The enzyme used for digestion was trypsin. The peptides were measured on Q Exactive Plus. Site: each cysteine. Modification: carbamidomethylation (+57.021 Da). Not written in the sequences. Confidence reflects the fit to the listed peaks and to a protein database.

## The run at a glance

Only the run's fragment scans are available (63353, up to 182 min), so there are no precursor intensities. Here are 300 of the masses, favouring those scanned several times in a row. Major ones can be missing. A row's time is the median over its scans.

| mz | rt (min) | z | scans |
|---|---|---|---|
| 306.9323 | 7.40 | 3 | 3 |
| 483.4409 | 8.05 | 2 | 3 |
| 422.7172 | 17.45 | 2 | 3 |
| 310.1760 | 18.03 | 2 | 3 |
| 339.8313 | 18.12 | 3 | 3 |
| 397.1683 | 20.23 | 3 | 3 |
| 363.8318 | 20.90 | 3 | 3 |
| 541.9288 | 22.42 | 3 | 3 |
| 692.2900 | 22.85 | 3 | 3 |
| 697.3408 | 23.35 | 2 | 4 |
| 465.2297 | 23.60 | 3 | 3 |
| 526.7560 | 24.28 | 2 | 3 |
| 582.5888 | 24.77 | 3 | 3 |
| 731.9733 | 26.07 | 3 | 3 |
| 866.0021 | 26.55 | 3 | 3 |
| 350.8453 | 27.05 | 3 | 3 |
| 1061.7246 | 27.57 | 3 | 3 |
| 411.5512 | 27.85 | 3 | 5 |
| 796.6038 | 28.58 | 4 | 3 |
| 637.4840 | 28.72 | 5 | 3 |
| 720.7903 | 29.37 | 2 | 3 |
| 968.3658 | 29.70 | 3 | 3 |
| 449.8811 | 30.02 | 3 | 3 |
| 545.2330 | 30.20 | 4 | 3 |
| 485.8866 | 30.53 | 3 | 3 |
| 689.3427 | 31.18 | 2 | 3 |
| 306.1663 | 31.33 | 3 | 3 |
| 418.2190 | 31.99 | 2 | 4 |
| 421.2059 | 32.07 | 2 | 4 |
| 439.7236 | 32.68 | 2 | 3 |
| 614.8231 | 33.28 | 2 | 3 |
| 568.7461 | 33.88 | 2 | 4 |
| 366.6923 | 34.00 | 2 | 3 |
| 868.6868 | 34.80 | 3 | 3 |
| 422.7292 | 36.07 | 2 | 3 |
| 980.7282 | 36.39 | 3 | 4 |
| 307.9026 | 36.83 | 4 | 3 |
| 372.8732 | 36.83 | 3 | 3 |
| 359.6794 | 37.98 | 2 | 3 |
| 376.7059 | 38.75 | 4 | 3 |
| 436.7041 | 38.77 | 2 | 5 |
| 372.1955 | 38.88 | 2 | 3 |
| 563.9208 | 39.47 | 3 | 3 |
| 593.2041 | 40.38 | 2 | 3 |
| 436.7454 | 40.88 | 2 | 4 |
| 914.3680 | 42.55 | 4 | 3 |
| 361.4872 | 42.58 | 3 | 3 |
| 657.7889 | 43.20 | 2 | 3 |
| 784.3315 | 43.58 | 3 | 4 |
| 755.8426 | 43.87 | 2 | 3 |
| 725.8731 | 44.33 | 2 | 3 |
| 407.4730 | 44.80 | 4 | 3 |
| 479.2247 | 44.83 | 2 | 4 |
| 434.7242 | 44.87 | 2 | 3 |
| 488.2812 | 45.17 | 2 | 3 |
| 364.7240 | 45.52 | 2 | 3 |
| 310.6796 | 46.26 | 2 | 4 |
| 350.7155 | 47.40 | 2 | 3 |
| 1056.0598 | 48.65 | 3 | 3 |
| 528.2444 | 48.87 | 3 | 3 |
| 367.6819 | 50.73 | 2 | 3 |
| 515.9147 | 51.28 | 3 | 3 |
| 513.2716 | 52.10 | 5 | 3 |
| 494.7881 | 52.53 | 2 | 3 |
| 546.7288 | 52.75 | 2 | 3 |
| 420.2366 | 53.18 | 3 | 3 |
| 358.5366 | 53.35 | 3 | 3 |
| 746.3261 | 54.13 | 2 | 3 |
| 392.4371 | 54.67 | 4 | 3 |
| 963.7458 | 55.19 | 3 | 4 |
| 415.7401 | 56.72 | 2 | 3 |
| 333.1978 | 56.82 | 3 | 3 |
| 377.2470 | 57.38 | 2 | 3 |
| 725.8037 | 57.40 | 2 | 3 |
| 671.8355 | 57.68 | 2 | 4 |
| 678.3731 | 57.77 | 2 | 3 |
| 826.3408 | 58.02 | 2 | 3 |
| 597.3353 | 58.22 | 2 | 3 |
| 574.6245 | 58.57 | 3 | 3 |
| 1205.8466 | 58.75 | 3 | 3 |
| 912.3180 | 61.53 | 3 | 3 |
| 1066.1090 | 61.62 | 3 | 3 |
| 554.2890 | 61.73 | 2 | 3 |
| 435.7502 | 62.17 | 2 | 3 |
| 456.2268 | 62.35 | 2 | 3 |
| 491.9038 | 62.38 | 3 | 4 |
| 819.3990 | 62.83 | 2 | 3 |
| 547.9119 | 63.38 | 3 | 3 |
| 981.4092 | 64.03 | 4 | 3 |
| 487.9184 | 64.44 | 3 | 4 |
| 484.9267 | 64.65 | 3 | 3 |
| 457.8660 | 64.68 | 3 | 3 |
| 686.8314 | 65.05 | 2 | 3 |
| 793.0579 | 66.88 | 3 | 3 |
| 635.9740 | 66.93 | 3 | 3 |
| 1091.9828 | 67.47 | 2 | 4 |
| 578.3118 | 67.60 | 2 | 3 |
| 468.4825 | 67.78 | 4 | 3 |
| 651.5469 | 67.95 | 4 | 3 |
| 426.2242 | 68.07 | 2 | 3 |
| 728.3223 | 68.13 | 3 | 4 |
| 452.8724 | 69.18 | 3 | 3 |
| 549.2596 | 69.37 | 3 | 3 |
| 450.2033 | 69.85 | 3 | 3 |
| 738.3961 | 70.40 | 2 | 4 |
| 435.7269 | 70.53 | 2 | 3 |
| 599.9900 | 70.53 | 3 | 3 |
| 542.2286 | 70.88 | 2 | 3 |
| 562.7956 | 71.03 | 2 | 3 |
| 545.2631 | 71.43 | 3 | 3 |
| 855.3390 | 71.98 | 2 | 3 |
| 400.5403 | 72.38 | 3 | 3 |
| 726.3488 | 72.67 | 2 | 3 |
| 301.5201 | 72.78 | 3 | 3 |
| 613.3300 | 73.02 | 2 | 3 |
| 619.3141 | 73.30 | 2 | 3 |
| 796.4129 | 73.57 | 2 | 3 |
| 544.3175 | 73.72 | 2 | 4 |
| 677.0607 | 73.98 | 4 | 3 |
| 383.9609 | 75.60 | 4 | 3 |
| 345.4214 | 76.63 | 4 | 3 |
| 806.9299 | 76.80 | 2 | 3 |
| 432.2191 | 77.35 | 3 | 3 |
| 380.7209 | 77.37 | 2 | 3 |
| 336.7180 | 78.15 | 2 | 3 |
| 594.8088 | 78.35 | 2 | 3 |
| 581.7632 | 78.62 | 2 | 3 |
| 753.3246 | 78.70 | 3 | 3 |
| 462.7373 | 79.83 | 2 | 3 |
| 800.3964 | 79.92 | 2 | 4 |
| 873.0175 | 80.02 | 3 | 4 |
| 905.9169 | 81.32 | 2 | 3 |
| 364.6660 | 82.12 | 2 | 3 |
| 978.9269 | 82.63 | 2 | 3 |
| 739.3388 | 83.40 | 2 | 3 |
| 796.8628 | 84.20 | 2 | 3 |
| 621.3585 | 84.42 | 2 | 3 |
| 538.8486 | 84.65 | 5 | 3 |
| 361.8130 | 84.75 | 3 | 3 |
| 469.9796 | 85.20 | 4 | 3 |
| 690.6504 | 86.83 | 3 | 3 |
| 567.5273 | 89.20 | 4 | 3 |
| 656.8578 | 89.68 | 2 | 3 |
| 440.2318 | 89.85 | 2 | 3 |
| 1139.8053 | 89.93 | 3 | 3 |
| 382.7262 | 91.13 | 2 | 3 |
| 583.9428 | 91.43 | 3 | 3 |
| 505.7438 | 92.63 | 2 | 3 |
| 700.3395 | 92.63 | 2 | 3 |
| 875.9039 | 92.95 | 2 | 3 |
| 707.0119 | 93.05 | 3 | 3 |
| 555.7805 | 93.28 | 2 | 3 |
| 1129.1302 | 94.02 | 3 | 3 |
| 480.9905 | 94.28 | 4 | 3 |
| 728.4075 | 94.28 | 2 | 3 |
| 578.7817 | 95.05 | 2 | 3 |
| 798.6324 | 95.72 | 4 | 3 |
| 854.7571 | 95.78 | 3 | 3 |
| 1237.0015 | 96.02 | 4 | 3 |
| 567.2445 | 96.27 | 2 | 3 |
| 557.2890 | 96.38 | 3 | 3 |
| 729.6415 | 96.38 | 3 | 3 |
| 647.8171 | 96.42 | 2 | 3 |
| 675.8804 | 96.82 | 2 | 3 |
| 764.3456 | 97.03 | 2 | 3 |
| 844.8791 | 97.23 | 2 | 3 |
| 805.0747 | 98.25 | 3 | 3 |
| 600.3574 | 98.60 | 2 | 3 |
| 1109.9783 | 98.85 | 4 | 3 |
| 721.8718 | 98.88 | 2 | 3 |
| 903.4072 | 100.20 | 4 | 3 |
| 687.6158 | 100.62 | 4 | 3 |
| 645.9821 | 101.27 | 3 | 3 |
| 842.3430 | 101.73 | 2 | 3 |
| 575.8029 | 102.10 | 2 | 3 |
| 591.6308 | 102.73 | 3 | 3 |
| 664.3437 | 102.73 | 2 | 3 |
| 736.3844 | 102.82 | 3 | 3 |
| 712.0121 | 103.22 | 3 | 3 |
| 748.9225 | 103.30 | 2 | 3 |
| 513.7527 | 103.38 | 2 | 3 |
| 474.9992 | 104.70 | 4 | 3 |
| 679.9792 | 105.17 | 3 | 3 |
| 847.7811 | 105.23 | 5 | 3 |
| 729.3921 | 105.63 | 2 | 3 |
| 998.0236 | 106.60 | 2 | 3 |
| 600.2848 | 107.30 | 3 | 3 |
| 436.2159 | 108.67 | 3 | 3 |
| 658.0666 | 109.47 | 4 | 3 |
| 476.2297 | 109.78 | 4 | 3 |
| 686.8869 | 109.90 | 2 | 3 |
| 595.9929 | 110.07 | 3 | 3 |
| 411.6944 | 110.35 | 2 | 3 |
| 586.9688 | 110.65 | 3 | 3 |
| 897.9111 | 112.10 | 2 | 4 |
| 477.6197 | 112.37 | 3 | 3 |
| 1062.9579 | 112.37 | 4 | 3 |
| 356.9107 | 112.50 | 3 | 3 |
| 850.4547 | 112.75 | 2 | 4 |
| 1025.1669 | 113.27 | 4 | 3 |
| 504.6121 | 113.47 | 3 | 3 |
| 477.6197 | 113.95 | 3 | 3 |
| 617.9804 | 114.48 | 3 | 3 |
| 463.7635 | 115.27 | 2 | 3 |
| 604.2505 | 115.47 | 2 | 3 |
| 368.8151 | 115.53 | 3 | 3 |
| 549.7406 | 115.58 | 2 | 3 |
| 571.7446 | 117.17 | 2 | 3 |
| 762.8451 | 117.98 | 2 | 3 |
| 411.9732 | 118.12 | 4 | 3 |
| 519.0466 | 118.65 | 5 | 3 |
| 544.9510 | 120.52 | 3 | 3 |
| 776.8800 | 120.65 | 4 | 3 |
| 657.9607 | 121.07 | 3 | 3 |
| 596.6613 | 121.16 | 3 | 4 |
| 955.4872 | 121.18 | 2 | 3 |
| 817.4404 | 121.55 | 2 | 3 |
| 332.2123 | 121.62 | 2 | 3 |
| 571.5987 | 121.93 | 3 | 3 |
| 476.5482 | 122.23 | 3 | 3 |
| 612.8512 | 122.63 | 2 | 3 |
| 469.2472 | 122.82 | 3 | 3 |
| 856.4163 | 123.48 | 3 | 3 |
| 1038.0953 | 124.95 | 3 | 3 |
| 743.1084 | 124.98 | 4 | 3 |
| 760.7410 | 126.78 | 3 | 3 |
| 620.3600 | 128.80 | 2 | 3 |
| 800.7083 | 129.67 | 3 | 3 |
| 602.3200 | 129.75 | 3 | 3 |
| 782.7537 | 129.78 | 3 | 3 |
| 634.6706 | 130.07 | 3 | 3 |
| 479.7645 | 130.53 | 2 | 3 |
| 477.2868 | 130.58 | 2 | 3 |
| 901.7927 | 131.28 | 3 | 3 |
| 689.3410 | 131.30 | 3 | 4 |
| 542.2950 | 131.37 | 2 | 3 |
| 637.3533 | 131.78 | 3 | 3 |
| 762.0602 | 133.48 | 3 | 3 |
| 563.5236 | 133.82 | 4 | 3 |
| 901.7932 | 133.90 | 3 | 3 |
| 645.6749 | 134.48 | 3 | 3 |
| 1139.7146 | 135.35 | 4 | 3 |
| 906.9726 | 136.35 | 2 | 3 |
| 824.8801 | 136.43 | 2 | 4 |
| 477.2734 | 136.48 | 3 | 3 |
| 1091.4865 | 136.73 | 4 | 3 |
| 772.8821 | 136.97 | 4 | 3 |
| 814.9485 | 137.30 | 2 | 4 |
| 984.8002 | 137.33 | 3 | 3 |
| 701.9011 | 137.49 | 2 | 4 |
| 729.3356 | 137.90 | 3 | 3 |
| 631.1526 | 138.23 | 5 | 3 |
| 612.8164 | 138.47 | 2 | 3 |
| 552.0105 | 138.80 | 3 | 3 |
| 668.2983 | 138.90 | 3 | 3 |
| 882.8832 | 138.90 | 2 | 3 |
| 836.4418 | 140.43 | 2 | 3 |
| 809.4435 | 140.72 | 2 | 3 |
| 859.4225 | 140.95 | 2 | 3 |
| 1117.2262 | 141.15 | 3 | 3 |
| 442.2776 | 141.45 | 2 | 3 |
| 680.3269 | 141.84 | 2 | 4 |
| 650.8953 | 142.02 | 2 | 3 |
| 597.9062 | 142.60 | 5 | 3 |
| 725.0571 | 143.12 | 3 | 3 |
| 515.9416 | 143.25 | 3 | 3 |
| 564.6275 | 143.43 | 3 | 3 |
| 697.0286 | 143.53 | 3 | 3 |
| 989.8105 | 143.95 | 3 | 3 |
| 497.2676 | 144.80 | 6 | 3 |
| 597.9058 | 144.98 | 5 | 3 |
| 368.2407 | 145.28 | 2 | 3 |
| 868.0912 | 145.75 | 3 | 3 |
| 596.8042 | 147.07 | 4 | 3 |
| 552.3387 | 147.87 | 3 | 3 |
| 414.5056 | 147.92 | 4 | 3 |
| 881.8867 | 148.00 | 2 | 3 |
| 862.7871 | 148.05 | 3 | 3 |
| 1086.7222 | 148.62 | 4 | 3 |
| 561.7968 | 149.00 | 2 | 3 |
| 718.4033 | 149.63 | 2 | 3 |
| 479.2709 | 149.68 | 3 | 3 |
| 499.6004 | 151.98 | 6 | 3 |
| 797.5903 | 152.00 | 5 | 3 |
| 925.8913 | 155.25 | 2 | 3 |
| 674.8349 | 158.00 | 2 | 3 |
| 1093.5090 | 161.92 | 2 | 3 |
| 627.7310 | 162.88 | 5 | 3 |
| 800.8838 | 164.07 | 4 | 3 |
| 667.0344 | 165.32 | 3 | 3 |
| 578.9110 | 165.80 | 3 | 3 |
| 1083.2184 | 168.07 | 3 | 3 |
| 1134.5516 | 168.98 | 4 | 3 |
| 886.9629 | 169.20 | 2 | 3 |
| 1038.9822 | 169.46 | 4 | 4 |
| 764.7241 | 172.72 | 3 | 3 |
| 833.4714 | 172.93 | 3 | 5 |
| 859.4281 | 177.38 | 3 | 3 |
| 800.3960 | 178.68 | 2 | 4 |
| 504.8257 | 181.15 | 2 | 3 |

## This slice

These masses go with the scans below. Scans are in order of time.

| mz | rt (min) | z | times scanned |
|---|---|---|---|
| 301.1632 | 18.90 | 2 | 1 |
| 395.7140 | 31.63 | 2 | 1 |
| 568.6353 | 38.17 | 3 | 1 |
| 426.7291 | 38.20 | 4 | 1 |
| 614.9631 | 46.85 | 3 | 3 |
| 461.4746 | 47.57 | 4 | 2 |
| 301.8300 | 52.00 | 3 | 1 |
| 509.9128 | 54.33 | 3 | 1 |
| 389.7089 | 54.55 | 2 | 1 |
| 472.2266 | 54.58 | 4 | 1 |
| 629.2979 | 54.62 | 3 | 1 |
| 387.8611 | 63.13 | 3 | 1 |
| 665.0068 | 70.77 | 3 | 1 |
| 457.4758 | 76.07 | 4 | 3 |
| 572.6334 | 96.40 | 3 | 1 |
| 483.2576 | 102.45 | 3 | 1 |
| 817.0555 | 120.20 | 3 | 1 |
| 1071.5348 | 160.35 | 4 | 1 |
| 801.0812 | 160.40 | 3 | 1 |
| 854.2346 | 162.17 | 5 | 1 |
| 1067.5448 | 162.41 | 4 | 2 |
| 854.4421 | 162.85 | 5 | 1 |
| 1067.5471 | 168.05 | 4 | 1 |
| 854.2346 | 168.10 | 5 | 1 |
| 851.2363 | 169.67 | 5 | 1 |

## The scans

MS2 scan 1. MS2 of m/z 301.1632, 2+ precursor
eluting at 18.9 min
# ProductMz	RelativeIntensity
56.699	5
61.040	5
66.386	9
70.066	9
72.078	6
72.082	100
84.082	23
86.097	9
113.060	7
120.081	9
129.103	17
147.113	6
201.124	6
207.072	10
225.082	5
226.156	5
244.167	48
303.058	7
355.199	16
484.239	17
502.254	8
What each peak is: none made
Best hit: not identified

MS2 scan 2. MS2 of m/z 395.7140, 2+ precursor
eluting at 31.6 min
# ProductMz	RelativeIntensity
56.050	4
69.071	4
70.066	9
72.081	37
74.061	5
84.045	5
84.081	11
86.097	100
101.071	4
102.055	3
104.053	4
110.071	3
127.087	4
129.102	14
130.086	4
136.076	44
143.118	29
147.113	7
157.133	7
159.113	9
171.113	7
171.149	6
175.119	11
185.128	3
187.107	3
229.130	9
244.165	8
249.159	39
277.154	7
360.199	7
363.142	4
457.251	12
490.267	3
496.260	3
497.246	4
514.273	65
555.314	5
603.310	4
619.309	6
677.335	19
What each peak is:
175.119 y1 +R
360.199 y4 +GAG
457.251 y5 +P
229.130 y5++
514.273 y6 +G
677.335 y7 +Y
277.154 b2 +IY
497.246 y6-NH3
249.159 a2
70.066 immonium P
86.097 immonium L/I
136.076 immonium Y
Best hit: IYGPGAGR
Reliability: 99%

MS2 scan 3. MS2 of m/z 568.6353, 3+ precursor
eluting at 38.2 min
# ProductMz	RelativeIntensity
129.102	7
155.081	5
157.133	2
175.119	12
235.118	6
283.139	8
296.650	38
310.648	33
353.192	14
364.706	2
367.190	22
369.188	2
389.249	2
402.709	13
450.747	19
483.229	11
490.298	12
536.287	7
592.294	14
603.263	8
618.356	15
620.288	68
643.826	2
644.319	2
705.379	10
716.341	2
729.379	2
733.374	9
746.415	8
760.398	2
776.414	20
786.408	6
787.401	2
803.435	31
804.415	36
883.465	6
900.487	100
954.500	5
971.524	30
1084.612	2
What each peak is:
175.119 y1 +R
389.249 y3 +TL
490.298 y4 +T
618.356 y5 +Q
746.415 y6 +Q
803.435 y7 +G
900.487 y8 +P
450.747 y8++
971.524 y9 +A
1084.612 y10 +L
536.287 y14+++
369.188 b3 +PRD
483.229 b4 +N
620.288 b5 +H
310.648 b5++
733.374 b6 +L
367.190 b6++
804.415 b7 +A
402.709 b7++
364.706 y6-H2O++
954.500 y9-NH3
603.263 b5-NH3
716.341 b6-NH3
592.294 a5
705.379 a6
776.414 a7
155.081 int(PG)
283.139 int(PGQ)
Best hit: PRDNHLAPGQQTTLR
Reliability: 99%

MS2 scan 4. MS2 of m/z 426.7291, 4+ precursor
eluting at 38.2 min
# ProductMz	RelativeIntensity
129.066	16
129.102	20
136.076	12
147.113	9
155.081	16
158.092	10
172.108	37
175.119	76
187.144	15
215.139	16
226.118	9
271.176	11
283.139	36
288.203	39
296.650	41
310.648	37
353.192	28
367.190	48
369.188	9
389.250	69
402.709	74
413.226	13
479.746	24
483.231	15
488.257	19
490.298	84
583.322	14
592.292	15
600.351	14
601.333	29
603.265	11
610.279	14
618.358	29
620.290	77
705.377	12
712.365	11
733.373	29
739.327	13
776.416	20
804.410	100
Same neutral mass as scan 3, in a different charge state and at about the same time. Shared peaks include scan 3's b6, b6++, b7, b7++, y1, y3, y4 and y5.
What each peak is:
175.119 y1 +R
288.203 y2 +L
389.250 y3 +T
490.298 y4 +T
618.358 y5 +Q
369.188 b3 +PRD
483.231 b4 +N
620.290 b5 +H
310.648 b5++
733.373 b6 +L
367.190 b6++
804.410 b7 +A
402.709 b7++
479.746 b9++ +PG
158.092 y1-NH3
271.176 y2-NH3
600.351 y5-H2O
601.333 y5-NH3
603.265 b5-NH3
592.292 a5
705.377 a6
776.416 a7
155.081 int(PG)
187.144 int(TL-CO)
215.139 int(TL)
226.118 int(APG)
283.139 int(PGQ)
Best hit: PRDNHLAPGQQTTLR
Reliability: 99%

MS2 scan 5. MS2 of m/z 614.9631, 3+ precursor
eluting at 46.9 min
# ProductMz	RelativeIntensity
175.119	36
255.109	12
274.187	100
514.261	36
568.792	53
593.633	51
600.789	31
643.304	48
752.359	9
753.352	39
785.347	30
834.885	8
What each peak is:
175.119 y1 +R
274.187 y2 +V
600.789 y9++
514.261 b4
643.304 b5 +E
785.347 b12++
834.885 b13++ +V
568.792 y9-CH4SO++
255.109 b2-NH3
593.633 precursor-CH4SO+++
Best hit: DRLEEVREHM[Oxidation]EEVR
Reliability: 90%

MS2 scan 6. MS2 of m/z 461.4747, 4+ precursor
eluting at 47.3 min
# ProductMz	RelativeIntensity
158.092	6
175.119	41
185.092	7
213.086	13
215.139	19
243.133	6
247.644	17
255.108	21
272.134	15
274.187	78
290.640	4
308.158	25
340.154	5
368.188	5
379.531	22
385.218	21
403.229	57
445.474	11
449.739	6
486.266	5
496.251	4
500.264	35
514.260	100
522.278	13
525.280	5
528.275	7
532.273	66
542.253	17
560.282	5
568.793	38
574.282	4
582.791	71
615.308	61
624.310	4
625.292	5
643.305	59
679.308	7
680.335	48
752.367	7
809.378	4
The same neutral mass as scan 5, in a different charge state and at about the same time. Recurring here: that scan's b4, b5, y1 and y2.
What each peak is:
175.119 y1 +R
274.187 y2 +V
403.229 y3 +E
532.273 y4 +E
679.308 y5 +M[Oxidation]
340.154 y5++
272.134 b2 +DR
385.218 b3 +L
514.260 b4 +E
643.305 b5 +E
449.739 b7++ +VR
582.791 b9++ +EH
158.092 y1-NH3
308.158 y5-CH4SO++
752.367 y6-CH4SO
542.253 y8-H2O++
255.108 b2-NH3
368.188 b3-NH3
496.251 b4-H2O
625.292 b5-H2O
574.282 b9-NH3++
486.266 a4
615.308 a5
445.474 precursor-CH4SO++++
215.139 int(LE-CO)
243.133 int(LE)
522.278 int(VREH)
528.275 int(RLEE)
Best hit: DRLEEVREHM[Oxidation]EEVR
Reliability: 99%

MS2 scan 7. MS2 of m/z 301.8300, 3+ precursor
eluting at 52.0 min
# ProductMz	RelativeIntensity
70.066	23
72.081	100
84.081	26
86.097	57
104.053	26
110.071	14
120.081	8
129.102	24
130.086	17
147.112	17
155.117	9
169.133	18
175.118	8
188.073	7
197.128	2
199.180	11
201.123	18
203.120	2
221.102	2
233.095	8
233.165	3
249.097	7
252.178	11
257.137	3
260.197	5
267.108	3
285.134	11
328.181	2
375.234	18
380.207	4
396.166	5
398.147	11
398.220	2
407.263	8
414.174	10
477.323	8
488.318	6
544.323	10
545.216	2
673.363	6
What each peak is:
147.112 y1 +K
260.197 y2 +I
407.263 y3 +F
544.323 y4 +H
673.363 y5 +E
129.102 y1-H2O
130.086 y1-NH3
328.181 y5-H2O++
203.120 a2
249.097 int(EH-H2O)
257.137 int(HF-CO)
267.108 int(EH)
285.134 int(HF)
396.166 int(EHF-H2O)
398.147 int(MEH)
398.220 int(HFI)
414.174 int(EHF)
545.216 int(MEHF)
72.081 immonium V
84.081 immonium K-NH3
86.097 immonium L/I
104.053 immonium M
110.071 immonium H
120.081 immonium F
Best hit: VMEHFIK
Reliability: 95%

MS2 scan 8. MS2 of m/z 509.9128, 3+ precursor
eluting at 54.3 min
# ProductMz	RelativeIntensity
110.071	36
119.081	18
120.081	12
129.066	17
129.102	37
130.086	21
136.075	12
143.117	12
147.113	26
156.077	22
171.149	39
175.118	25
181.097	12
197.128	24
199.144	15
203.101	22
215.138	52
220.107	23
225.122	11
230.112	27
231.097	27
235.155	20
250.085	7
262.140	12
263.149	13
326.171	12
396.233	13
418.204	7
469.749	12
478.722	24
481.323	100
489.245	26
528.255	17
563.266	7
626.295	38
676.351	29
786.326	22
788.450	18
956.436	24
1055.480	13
What each peak is:
175.118 y1 +R
418.204 y3 +QD
489.245 y4 +A
626.295 y5 +H
786.326 y6 +C
956.436 y8 +GL
478.722 y8++
528.255 y9++ +V
225.122 b2-H2O
326.171 b3-H2O
215.138 a2
110.071 immonium H
Best hit: EITEVGLCHAQDR
Reliability: 99%

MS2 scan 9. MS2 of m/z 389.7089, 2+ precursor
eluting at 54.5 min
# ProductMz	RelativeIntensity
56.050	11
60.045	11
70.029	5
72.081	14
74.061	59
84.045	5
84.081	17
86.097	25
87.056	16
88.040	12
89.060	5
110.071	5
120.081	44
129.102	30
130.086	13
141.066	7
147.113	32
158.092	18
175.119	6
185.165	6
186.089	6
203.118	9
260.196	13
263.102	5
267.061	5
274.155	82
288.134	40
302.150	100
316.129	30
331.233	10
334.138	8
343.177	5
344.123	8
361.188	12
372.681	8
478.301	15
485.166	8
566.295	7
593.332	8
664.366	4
What each peak is:
147.113 y1 +K
260.196 y2 +L
331.233 y3 +A
478.301 y4 +F
593.332 y5 +D
664.366 y6 +A
186.089 b2 +NA
129.102 y1-H2O
130.086 y1-NH3
87.056 a1
158.092 a2
334.138 int(ADF)
84.081 immonium K-NH3
86.097 immonium L/I
88.040 immonium D
120.081 immonium F
Best hit: NADFALK
Reliability: 99%

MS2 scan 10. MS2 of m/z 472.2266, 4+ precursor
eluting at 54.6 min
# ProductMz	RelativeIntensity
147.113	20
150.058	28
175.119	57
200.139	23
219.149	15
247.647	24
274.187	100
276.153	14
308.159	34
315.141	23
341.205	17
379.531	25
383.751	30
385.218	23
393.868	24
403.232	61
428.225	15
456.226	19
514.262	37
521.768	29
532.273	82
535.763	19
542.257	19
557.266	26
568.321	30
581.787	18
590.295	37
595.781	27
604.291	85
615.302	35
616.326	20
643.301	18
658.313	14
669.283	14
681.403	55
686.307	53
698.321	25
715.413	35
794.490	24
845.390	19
Relative to scan 6, the neutral mass is about 43.01 Da heavier. The peaks in common include that scan's y1, y2, y3 and y4. Shifted by that mass, divided by the ion's charge: that scan's b2 to 315.141, b3 to 428.225, b4 to 557.266, b5 to 686.307, b9++ to 604.291.
What each peak is:
175.119 y1 +R
274.187 y2 +V
403.232 y3 +E
532.273 y4 +E
315.141 b2 +[Carbamyl]-DR
428.225 b3 +L
557.266 b4 +E
686.307 b5 +E
535.763 b8++ +VRE
604.291 b9++ +H
385.218 y3-H2O
514.262 y4-H2O
542.257 y8-H2O++
669.283 b5-NH3
595.781 b9-NH3++
658.313 a5
456.226 precursor-CH4SO++++
Best hit: [Carbamyl]-DRLEEVREHM[Oxidation]EEVR
Reliability: 85%

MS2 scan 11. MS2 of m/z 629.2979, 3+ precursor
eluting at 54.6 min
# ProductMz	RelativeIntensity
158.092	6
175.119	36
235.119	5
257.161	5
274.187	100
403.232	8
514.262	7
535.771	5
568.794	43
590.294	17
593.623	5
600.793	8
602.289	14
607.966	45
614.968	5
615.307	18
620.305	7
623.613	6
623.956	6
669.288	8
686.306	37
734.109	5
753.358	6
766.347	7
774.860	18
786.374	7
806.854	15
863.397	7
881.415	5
What each peak is:
175.119 y1 +R
274.187 y2 +V
403.232 y3 +E
600.793 y9++
786.374 y12++ +LEE
686.306 b5
535.771 b8++ +VRE
806.854 b12++
158.092 y1-NH3
257.161 y2-NH3
514.262 y4-H2O
615.307 y5-CH4SO
881.415 y7-CH4SO
568.794 y9-CH4SO++
669.288 b5-NH3
607.966 precursor-CH4SO+++
623.613 precursor-NH3+++
Best hit: [Carbamyl]-DRLEEVREHM[Oxidation]EEVR
Reliability: 35%

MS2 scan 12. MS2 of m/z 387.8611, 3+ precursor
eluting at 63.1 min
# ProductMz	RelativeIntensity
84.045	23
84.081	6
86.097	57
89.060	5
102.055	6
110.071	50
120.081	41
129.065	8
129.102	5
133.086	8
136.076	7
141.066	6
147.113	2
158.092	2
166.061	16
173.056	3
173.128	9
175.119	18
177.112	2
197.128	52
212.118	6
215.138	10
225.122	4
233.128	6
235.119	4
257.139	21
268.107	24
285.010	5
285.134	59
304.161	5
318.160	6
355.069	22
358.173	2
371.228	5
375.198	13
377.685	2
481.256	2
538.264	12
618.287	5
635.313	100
What each peak is:
175.119 y1 +R
304.161 y2 +E
375.198 y3 +A
538.264 y4 +Y
635.313 y5 +P
318.160 y5++
158.092 y1-NH3
358.173 y3-NH3
618.287 y5-NH3
377.685 y6-H2O++
225.122 b2-H2O
102.055 a1
215.138 a2
235.119 int(HP)
257.139 int(FH-CO)
285.134 int(FH)
84.045 immonium E-H2O
86.097 immonium L/I
110.071 immonium H
120.081 immonium F
136.076 immonium Y
Best hit: ELFHPYAER
Reliability: 99%

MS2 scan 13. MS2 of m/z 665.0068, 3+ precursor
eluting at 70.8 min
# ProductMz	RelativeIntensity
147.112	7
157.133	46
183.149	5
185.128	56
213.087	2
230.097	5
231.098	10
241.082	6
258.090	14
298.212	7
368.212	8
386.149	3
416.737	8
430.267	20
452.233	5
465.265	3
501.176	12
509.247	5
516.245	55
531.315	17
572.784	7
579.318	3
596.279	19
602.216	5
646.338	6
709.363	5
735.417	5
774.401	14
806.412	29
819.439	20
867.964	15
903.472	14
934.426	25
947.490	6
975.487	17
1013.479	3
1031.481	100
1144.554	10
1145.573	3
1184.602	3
What each peak is:
452.233 y4
509.247 y5 +G
596.279 y6 +S
709.363 y7 +I
806.412 y8 +P
903.472 y9 +P
1184.602 y12 +P[Oxidation]AP
819.439 y16++
867.964 y17++ +P
241.082 b2-H2O
975.487 b9-H2O
231.098 a2
Best hit: EEPPSLRP[Oxidation]APPPISGGGYR
Reliability: 60%
Alternatives: EEPP[Oxidation]SLRPAPPPISGGGYR (prob. 10%)
Too few site-determining ions to place the modification firmly.

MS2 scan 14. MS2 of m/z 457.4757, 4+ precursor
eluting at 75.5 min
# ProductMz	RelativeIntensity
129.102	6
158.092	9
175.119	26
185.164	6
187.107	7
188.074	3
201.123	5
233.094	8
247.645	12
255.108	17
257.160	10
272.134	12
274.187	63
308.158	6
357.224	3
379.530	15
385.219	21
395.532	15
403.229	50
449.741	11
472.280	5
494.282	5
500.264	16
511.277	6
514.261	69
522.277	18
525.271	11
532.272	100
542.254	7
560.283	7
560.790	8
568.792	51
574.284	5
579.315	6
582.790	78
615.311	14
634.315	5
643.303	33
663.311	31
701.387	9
Relative to scan 5, this peptide measures about 15.99 Da lighter. Shared peaks include scan 5's b4, b5, y1 and y2.
What each peak is:
175.119 y1 +R
274.187 y2 +V
403.229 y3 +E
532.272 y4 +E
663.311 y5 +M
395.532 y9+++
272.134 b2 +DR
385.219 b3 +L
514.261 b4 +E
643.303 b5 +E
449.741 b7++ +VR
582.790 b9++ +EH
158.092 y1-NH3
257.160 y2-NH3
255.108 b2-NH3
357.224 a3
615.311 a5
522.277 int(VREH)
Best hit: DRLEEVREHMEEVR
Reliability: 99%

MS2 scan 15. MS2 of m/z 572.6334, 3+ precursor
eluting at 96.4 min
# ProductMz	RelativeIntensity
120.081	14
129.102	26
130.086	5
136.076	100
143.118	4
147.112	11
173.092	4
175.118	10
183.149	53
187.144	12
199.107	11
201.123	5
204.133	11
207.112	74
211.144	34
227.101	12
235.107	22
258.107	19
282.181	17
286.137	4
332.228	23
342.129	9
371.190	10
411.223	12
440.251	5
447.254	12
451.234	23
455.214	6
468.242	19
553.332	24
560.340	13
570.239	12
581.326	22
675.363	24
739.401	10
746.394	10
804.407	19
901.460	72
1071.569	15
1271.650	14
What each peak is:
147.112 y1 +K
204.133 y2 +G
332.228 y3 +K
447.254 y4 +D
560.340 y5 +I
675.363 y6 +D
804.407 y7 +E
901.460 y8 +P
451.234 y8++
1071.569 y10 +GL
1271.650 y12 +AE
235.107 b2 +AY
129.102 y1-H2O
130.086 y1-NH3
207.112 a2
183.149 int(PL-CO)
199.107 int(PE-CO)
211.144 int(PL)
227.101 int(PE)
258.107 int(AEG)
282.181 int(PLA)
342.129 int(PED)
371.190 int(LAEG)
411.223 int(PLAE)
455.214 int(LPED)
468.242 int(PLAEG)
570.239 int(PEDID)
581.326 int(PLAEGL)
136.076 immonium Y
Best hit: AYPLAEGLPEDIDKGK
Reliability: 99%

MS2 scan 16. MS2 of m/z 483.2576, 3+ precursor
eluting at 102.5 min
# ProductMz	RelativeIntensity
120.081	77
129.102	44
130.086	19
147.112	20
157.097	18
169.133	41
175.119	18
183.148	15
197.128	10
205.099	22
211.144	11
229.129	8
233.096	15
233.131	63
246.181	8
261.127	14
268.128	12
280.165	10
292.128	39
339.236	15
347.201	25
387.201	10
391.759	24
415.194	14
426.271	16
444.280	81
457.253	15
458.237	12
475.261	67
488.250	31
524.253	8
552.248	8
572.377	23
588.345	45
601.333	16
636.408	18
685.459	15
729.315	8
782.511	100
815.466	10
What each peak is:
175.119 y1 +R
347.201 y3 +TA
475.261 y4 +Q
588.345 y5 +I
815.466 y8 +GGL
233.096 b2 +TM
229.129 y2-NH3
457.253 y4-H2O
458.237 y4-NH3
729.315 b8-H2O
205.099 a2
Best hit: TMLESAGGLIQTAR
Reliability: 90%
Probable second peptide in the scan: M[Oxidation]LSGFIPLKPTVK, charge 3, m/z 482.95; its peaks: y1 147.112, y2 246.181, b2 261.127, y4 444.280, b5 552.248, y5 572.377, y6 685.459, y7 782.511

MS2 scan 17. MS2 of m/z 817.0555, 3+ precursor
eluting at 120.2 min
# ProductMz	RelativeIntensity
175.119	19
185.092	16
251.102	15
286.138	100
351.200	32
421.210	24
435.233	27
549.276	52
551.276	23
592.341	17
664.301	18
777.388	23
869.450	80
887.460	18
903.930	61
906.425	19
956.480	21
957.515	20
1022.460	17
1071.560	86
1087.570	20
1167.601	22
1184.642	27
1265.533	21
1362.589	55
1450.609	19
What each peak is:
175.119 y1 +R
435.233 y3 +PY
549.276 y4 +N
664.301 y5 +D
777.388 y6 +I
906.425 y7 +E
1265.533 y10 +EDD
1362.589 y11 +P
887.460 b8
1087.570 b10 +IS
1184.642 b11 +P
869.450 b8-H2O
185.092 int(SP)
Best hit: SFLHTSLTISPEDDEIDNPYR
Reliability: 90%

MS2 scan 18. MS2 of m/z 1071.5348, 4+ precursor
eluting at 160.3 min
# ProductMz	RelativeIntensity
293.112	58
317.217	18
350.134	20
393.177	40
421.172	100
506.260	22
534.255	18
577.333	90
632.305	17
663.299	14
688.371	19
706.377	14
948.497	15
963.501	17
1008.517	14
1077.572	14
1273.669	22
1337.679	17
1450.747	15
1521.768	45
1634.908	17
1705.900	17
What each peak is:
317.217 y3 +LGK
577.333 y5 +PY
706.377 y6 +E
948.497 y8 +LE
1337.679 y11 +M[Oxidation]NK
1450.747 y12 +L
1521.768 y13 +A
1634.908 y14 +L
1705.900 y15 +A
963.501 y17++ +GY
421.172 b4
534.255 b5 +I
663.299 b6 +E
688.371 y6-H2O
1273.669 y11-CH4SO
393.177 a4
506.260 a5
293.112 int(EY)
350.134 int(GEY)
Best hit: AGEYIEASYM[Oxidation]NLQRPYTVAIAGYALALM[Oxidation]NKLEEPYLGK
Reliability: 90%

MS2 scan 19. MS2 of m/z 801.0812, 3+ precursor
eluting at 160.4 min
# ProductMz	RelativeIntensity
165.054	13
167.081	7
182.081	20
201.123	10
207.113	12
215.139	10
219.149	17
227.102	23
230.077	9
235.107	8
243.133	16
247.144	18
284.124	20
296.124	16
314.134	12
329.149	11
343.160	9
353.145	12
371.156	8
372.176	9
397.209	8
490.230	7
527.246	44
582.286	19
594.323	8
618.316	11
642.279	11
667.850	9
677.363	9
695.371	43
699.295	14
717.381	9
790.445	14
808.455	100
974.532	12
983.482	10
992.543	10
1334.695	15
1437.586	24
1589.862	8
What each peak is:
182.081 y1 +Y
329.149 y2 +F
642.279 y5 +PES
699.295 y6 +G
215.139 b2 +TI
582.286 b5 +THE
695.371 b6 +L
808.455 b7 +L
992.543 b9 +PS
1334.695 b12 +IND
667.850 b12++
1589.862 b15 +IAA
677.363 b6-H2O
790.445 b7-H2O
974.532 b9-H2O
201.123 int(SI)
207.113 int(SF-CO)
227.102 int(PE)
230.077 int(ND)
235.107 int(SF)
243.133 int(EL)
284.124 int(GPE)
296.124 int(PES-H2O)
314.134 int(PES)
343.160 int(IND)
371.156 int(GPES)
397.209 int(IGPE)
527.246 int(PSIND)
Best hit: TITHELLPSINDIAAIGPESFY
Reliability: 99%

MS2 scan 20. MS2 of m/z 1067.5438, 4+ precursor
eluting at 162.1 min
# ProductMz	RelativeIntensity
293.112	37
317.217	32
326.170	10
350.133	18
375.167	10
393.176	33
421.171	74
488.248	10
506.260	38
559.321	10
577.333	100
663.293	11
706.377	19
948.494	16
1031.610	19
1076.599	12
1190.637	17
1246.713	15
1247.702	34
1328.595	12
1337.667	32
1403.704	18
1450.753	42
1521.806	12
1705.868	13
Relative to scan 18, this peptide measures about 15.96 Da lighter. Shared peaks include that scan's b4, b6, y3, y5, y6, y8, y11 and y12.
What each peak is:
317.217 y3 +LGK
577.333 y5 +PY
706.377 y6 +E
948.494 y8 +LE
1076.599 y9 +K
1190.637 y10 +N
1337.667 y11 +M[Oxidation]
1450.753 y12 +L
1521.806 y13 +A
421.171 b4
663.293 b6 +IE
393.176 a4
293.112 int(EY)
350.133 int(GEY)
375.167 int(LM[Oxidation]N)
Best hit: AGEYIEASYMNLQRPYTVAIAGYALALM[Oxidation]NKLEEPYLGK
Reliability: 85%
Alternatives: AGEYIEASYM[Oxidation]NLQRPYTVAIAGYALALMNKLEEPYLGK (prob. 5%)
Too few site-determining ions to place the modification firmly.

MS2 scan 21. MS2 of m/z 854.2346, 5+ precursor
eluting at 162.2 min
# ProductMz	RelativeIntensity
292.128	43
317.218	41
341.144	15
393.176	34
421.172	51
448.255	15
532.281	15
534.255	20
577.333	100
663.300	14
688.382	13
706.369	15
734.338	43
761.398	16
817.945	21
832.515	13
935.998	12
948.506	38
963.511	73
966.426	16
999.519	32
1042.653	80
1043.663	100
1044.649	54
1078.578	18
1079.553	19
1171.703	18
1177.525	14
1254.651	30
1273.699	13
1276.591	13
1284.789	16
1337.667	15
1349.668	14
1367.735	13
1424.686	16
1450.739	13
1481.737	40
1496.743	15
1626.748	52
The same neutral mass as scan 20, at another charge and at about the same time. Shared peaks include that scan's b4, b6, y3, y5, y6, y8, y11 and y12.
What each peak is:
317.218 y3 +LGK
577.333 y5 +PY
706.369 y6 +E
948.506 y8 +LE
1337.667 y11 +M[Oxidation]NK
1450.739 y12 +L
761.398 y13++ +A
817.945 y14++ +L
963.511 y17++ +GYA
421.172 b4
534.255 b5 +I
663.300 b6 +E
734.338 b7 +A
1626.748 b14
966.426 b9-H2O
393.176 a4
292.128 int(AGY)
Best hit: AGEYIEASYMNLQRPYTVAIAGYALALM[Oxidation]NKLEEPYLGK
Reliability: 90%

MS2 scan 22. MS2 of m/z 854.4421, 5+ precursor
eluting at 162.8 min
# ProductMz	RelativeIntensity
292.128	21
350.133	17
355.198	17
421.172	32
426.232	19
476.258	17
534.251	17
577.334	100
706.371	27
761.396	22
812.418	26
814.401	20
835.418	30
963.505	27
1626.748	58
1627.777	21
What each peak is:
577.334 y5
706.371 y6 +E
835.418 y7 +E
761.396 y13++
963.505 y17++
421.172 b4
534.251 b5 +I
1626.748 b14
292.128 int(AGY)
350.133 int(GEY)
Best hit: AGEYIEASYMNLQRPYTVAIAGYALALM[Oxidation]NKLEEPYLGK selected as M+1
Reliability: 50%

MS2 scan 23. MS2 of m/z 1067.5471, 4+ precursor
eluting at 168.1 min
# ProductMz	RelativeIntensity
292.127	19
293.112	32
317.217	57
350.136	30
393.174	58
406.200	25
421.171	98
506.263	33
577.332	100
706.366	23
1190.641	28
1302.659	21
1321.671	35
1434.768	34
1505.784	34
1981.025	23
Same precursor as scan 20, but 6 min later. A modification may sit on another residue here, which would move the fragments between the two sites. The peaks in common include that scan's b4, y3, y5, y6 and y10.
What each peak is:
317.217 y3 +LGK
577.332 y5 +PY
706.366 y6 +E
1190.641 y10
1321.671 y11 +M
1434.768 y12 +L
1505.784 y13 +A
1981.025 y18
421.171 b4
393.174 a4
292.127 int(AGY)
293.112 int(EY)
350.136 int(GEY)
Best hit: AGEYIEASYM[Oxidation]NLQRPYTVAIAGYALALMNKLEEPYLGK
Reliability: 60%

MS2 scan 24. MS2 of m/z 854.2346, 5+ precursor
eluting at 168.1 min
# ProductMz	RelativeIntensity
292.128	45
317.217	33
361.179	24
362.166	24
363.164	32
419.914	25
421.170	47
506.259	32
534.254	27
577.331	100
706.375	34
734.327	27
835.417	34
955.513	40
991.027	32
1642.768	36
The same precursor as scan 21, but 6 min later. A modification may sit on another residue here, which would move the fragments between the two sites. Shared peaks include that scan's b4, b5, b7, y3, y5 and y6.
What each peak is:
317.217 y3 +LGK
577.331 y5 +PY
706.375 y6 +E
835.417 y7 +E
955.513 y17++
991.027 y18++ +A
421.170 b4
534.254 b5 +I
734.327 b7 +EA
1642.768 b14
506.259 a5
292.128 int(AGY)
363.164 int(AGYA)
Best hit: AGEYIEASYM[Oxidation]NLQRPYTVAIAGYALALMNKLEEPYLGK
Reliability: 85%

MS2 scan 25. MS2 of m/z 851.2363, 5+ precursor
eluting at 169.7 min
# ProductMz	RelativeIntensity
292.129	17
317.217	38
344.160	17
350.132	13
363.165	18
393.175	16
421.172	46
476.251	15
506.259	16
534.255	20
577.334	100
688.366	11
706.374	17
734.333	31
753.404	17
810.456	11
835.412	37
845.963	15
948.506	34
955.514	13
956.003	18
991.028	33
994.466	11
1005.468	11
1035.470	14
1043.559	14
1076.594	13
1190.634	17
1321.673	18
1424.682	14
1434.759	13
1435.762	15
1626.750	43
What each peak is:
317.217 y3 +LGK
577.334 y5 +PY
706.374 y6 +E
835.412 y7 +E
948.506 y8 +L
1076.594 y9 +K
1190.634 y10 +N
1321.673 y11 +M
1434.759 y12 +L
753.404 y13++ +A
955.514 y17++
991.028 y18++ +A
421.172 b4
534.255 b5 +I
734.333 b7 +EA
1626.750 b14
994.466 b17++ +PYT
688.366 y6-H2O
1035.470 b18-NH3++
393.175 a4
506.259 a5
292.129 int(AGY)
350.132 int(GEY)
363.165 int(AGYA)
1435.762 y12 M+1
Best hit: AGEYIEASYMNLQRPYTVAIAGYALALMNKLEEPYLGK selected as M+1
Reliability: 90%

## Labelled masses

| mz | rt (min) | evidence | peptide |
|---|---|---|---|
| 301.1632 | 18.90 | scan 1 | unassigned |
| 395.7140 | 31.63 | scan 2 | IYGPGAGR |
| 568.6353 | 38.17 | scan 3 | PRDNHLAPGQQTTLR |
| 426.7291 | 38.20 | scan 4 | PRDNHLAPGQQTTLR |
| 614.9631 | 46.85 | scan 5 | DRLEEVREHM[Oxidation]EEVR |
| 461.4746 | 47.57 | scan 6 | DRLEEVREHM[Oxidation]EEVR |
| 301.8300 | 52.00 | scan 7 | VMEHFIK |
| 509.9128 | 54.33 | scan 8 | EITEVGLCHAQDR |
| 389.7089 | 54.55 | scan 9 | NADFALK |
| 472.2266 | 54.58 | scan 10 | [Carbamyl]-DRLEEVREHM[Oxidation]EEVR |
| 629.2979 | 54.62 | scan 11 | [Carbamyl]-DRLEEVREHM[Oxidation]EEVR (only a guess) |
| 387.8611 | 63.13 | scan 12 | ELFHPYAER |
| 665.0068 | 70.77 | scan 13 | EEPPSLRP[Oxidation]APPPISGGGYR (uncertain) |
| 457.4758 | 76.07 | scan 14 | DRLEEVREHMEEVR |
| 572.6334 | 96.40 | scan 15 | AYPLAEGLPEDIDKGK |
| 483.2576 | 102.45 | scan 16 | TMLESAGGLIQTAR |
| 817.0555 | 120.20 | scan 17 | SFLHTSLTISPEDDEIDNPYR |
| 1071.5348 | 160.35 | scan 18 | AGEYIEASYM[Oxidation]NLQRPYTVAIAGYALALM[Oxidation]NKLEEPYLGK |
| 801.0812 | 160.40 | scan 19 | TITHELLPSINDIAAIGPESFY |
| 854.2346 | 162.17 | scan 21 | AGEYIEASYMNLQRPYTVAIAGYALALM[Oxidation]NKLEEPYLGK |
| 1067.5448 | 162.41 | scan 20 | AGEYIEASYMNLQRPYTVAIAGYALALM[Oxidation]NKLEEPYLGK (site uncertain) |
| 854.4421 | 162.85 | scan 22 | AGEYIEASYMNLQRPYTVAIAGYALALM[Oxidation]NKLEEPYLGK selected as M+1 (uncertain) |
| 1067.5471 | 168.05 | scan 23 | AGEYIEASYM[Oxidation]NLQRPYTVAIAGYALALMNKLEEPYLGK (uncertain) |
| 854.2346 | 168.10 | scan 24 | AGEYIEASYM[Oxidation]NLQRPYTVAIAGYALALMNKLEEPYLGK |
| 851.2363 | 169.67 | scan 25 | AGEYIEASYMNLQRPYTVAIAGYALALMNKLEEPYLGK selected as M+1 |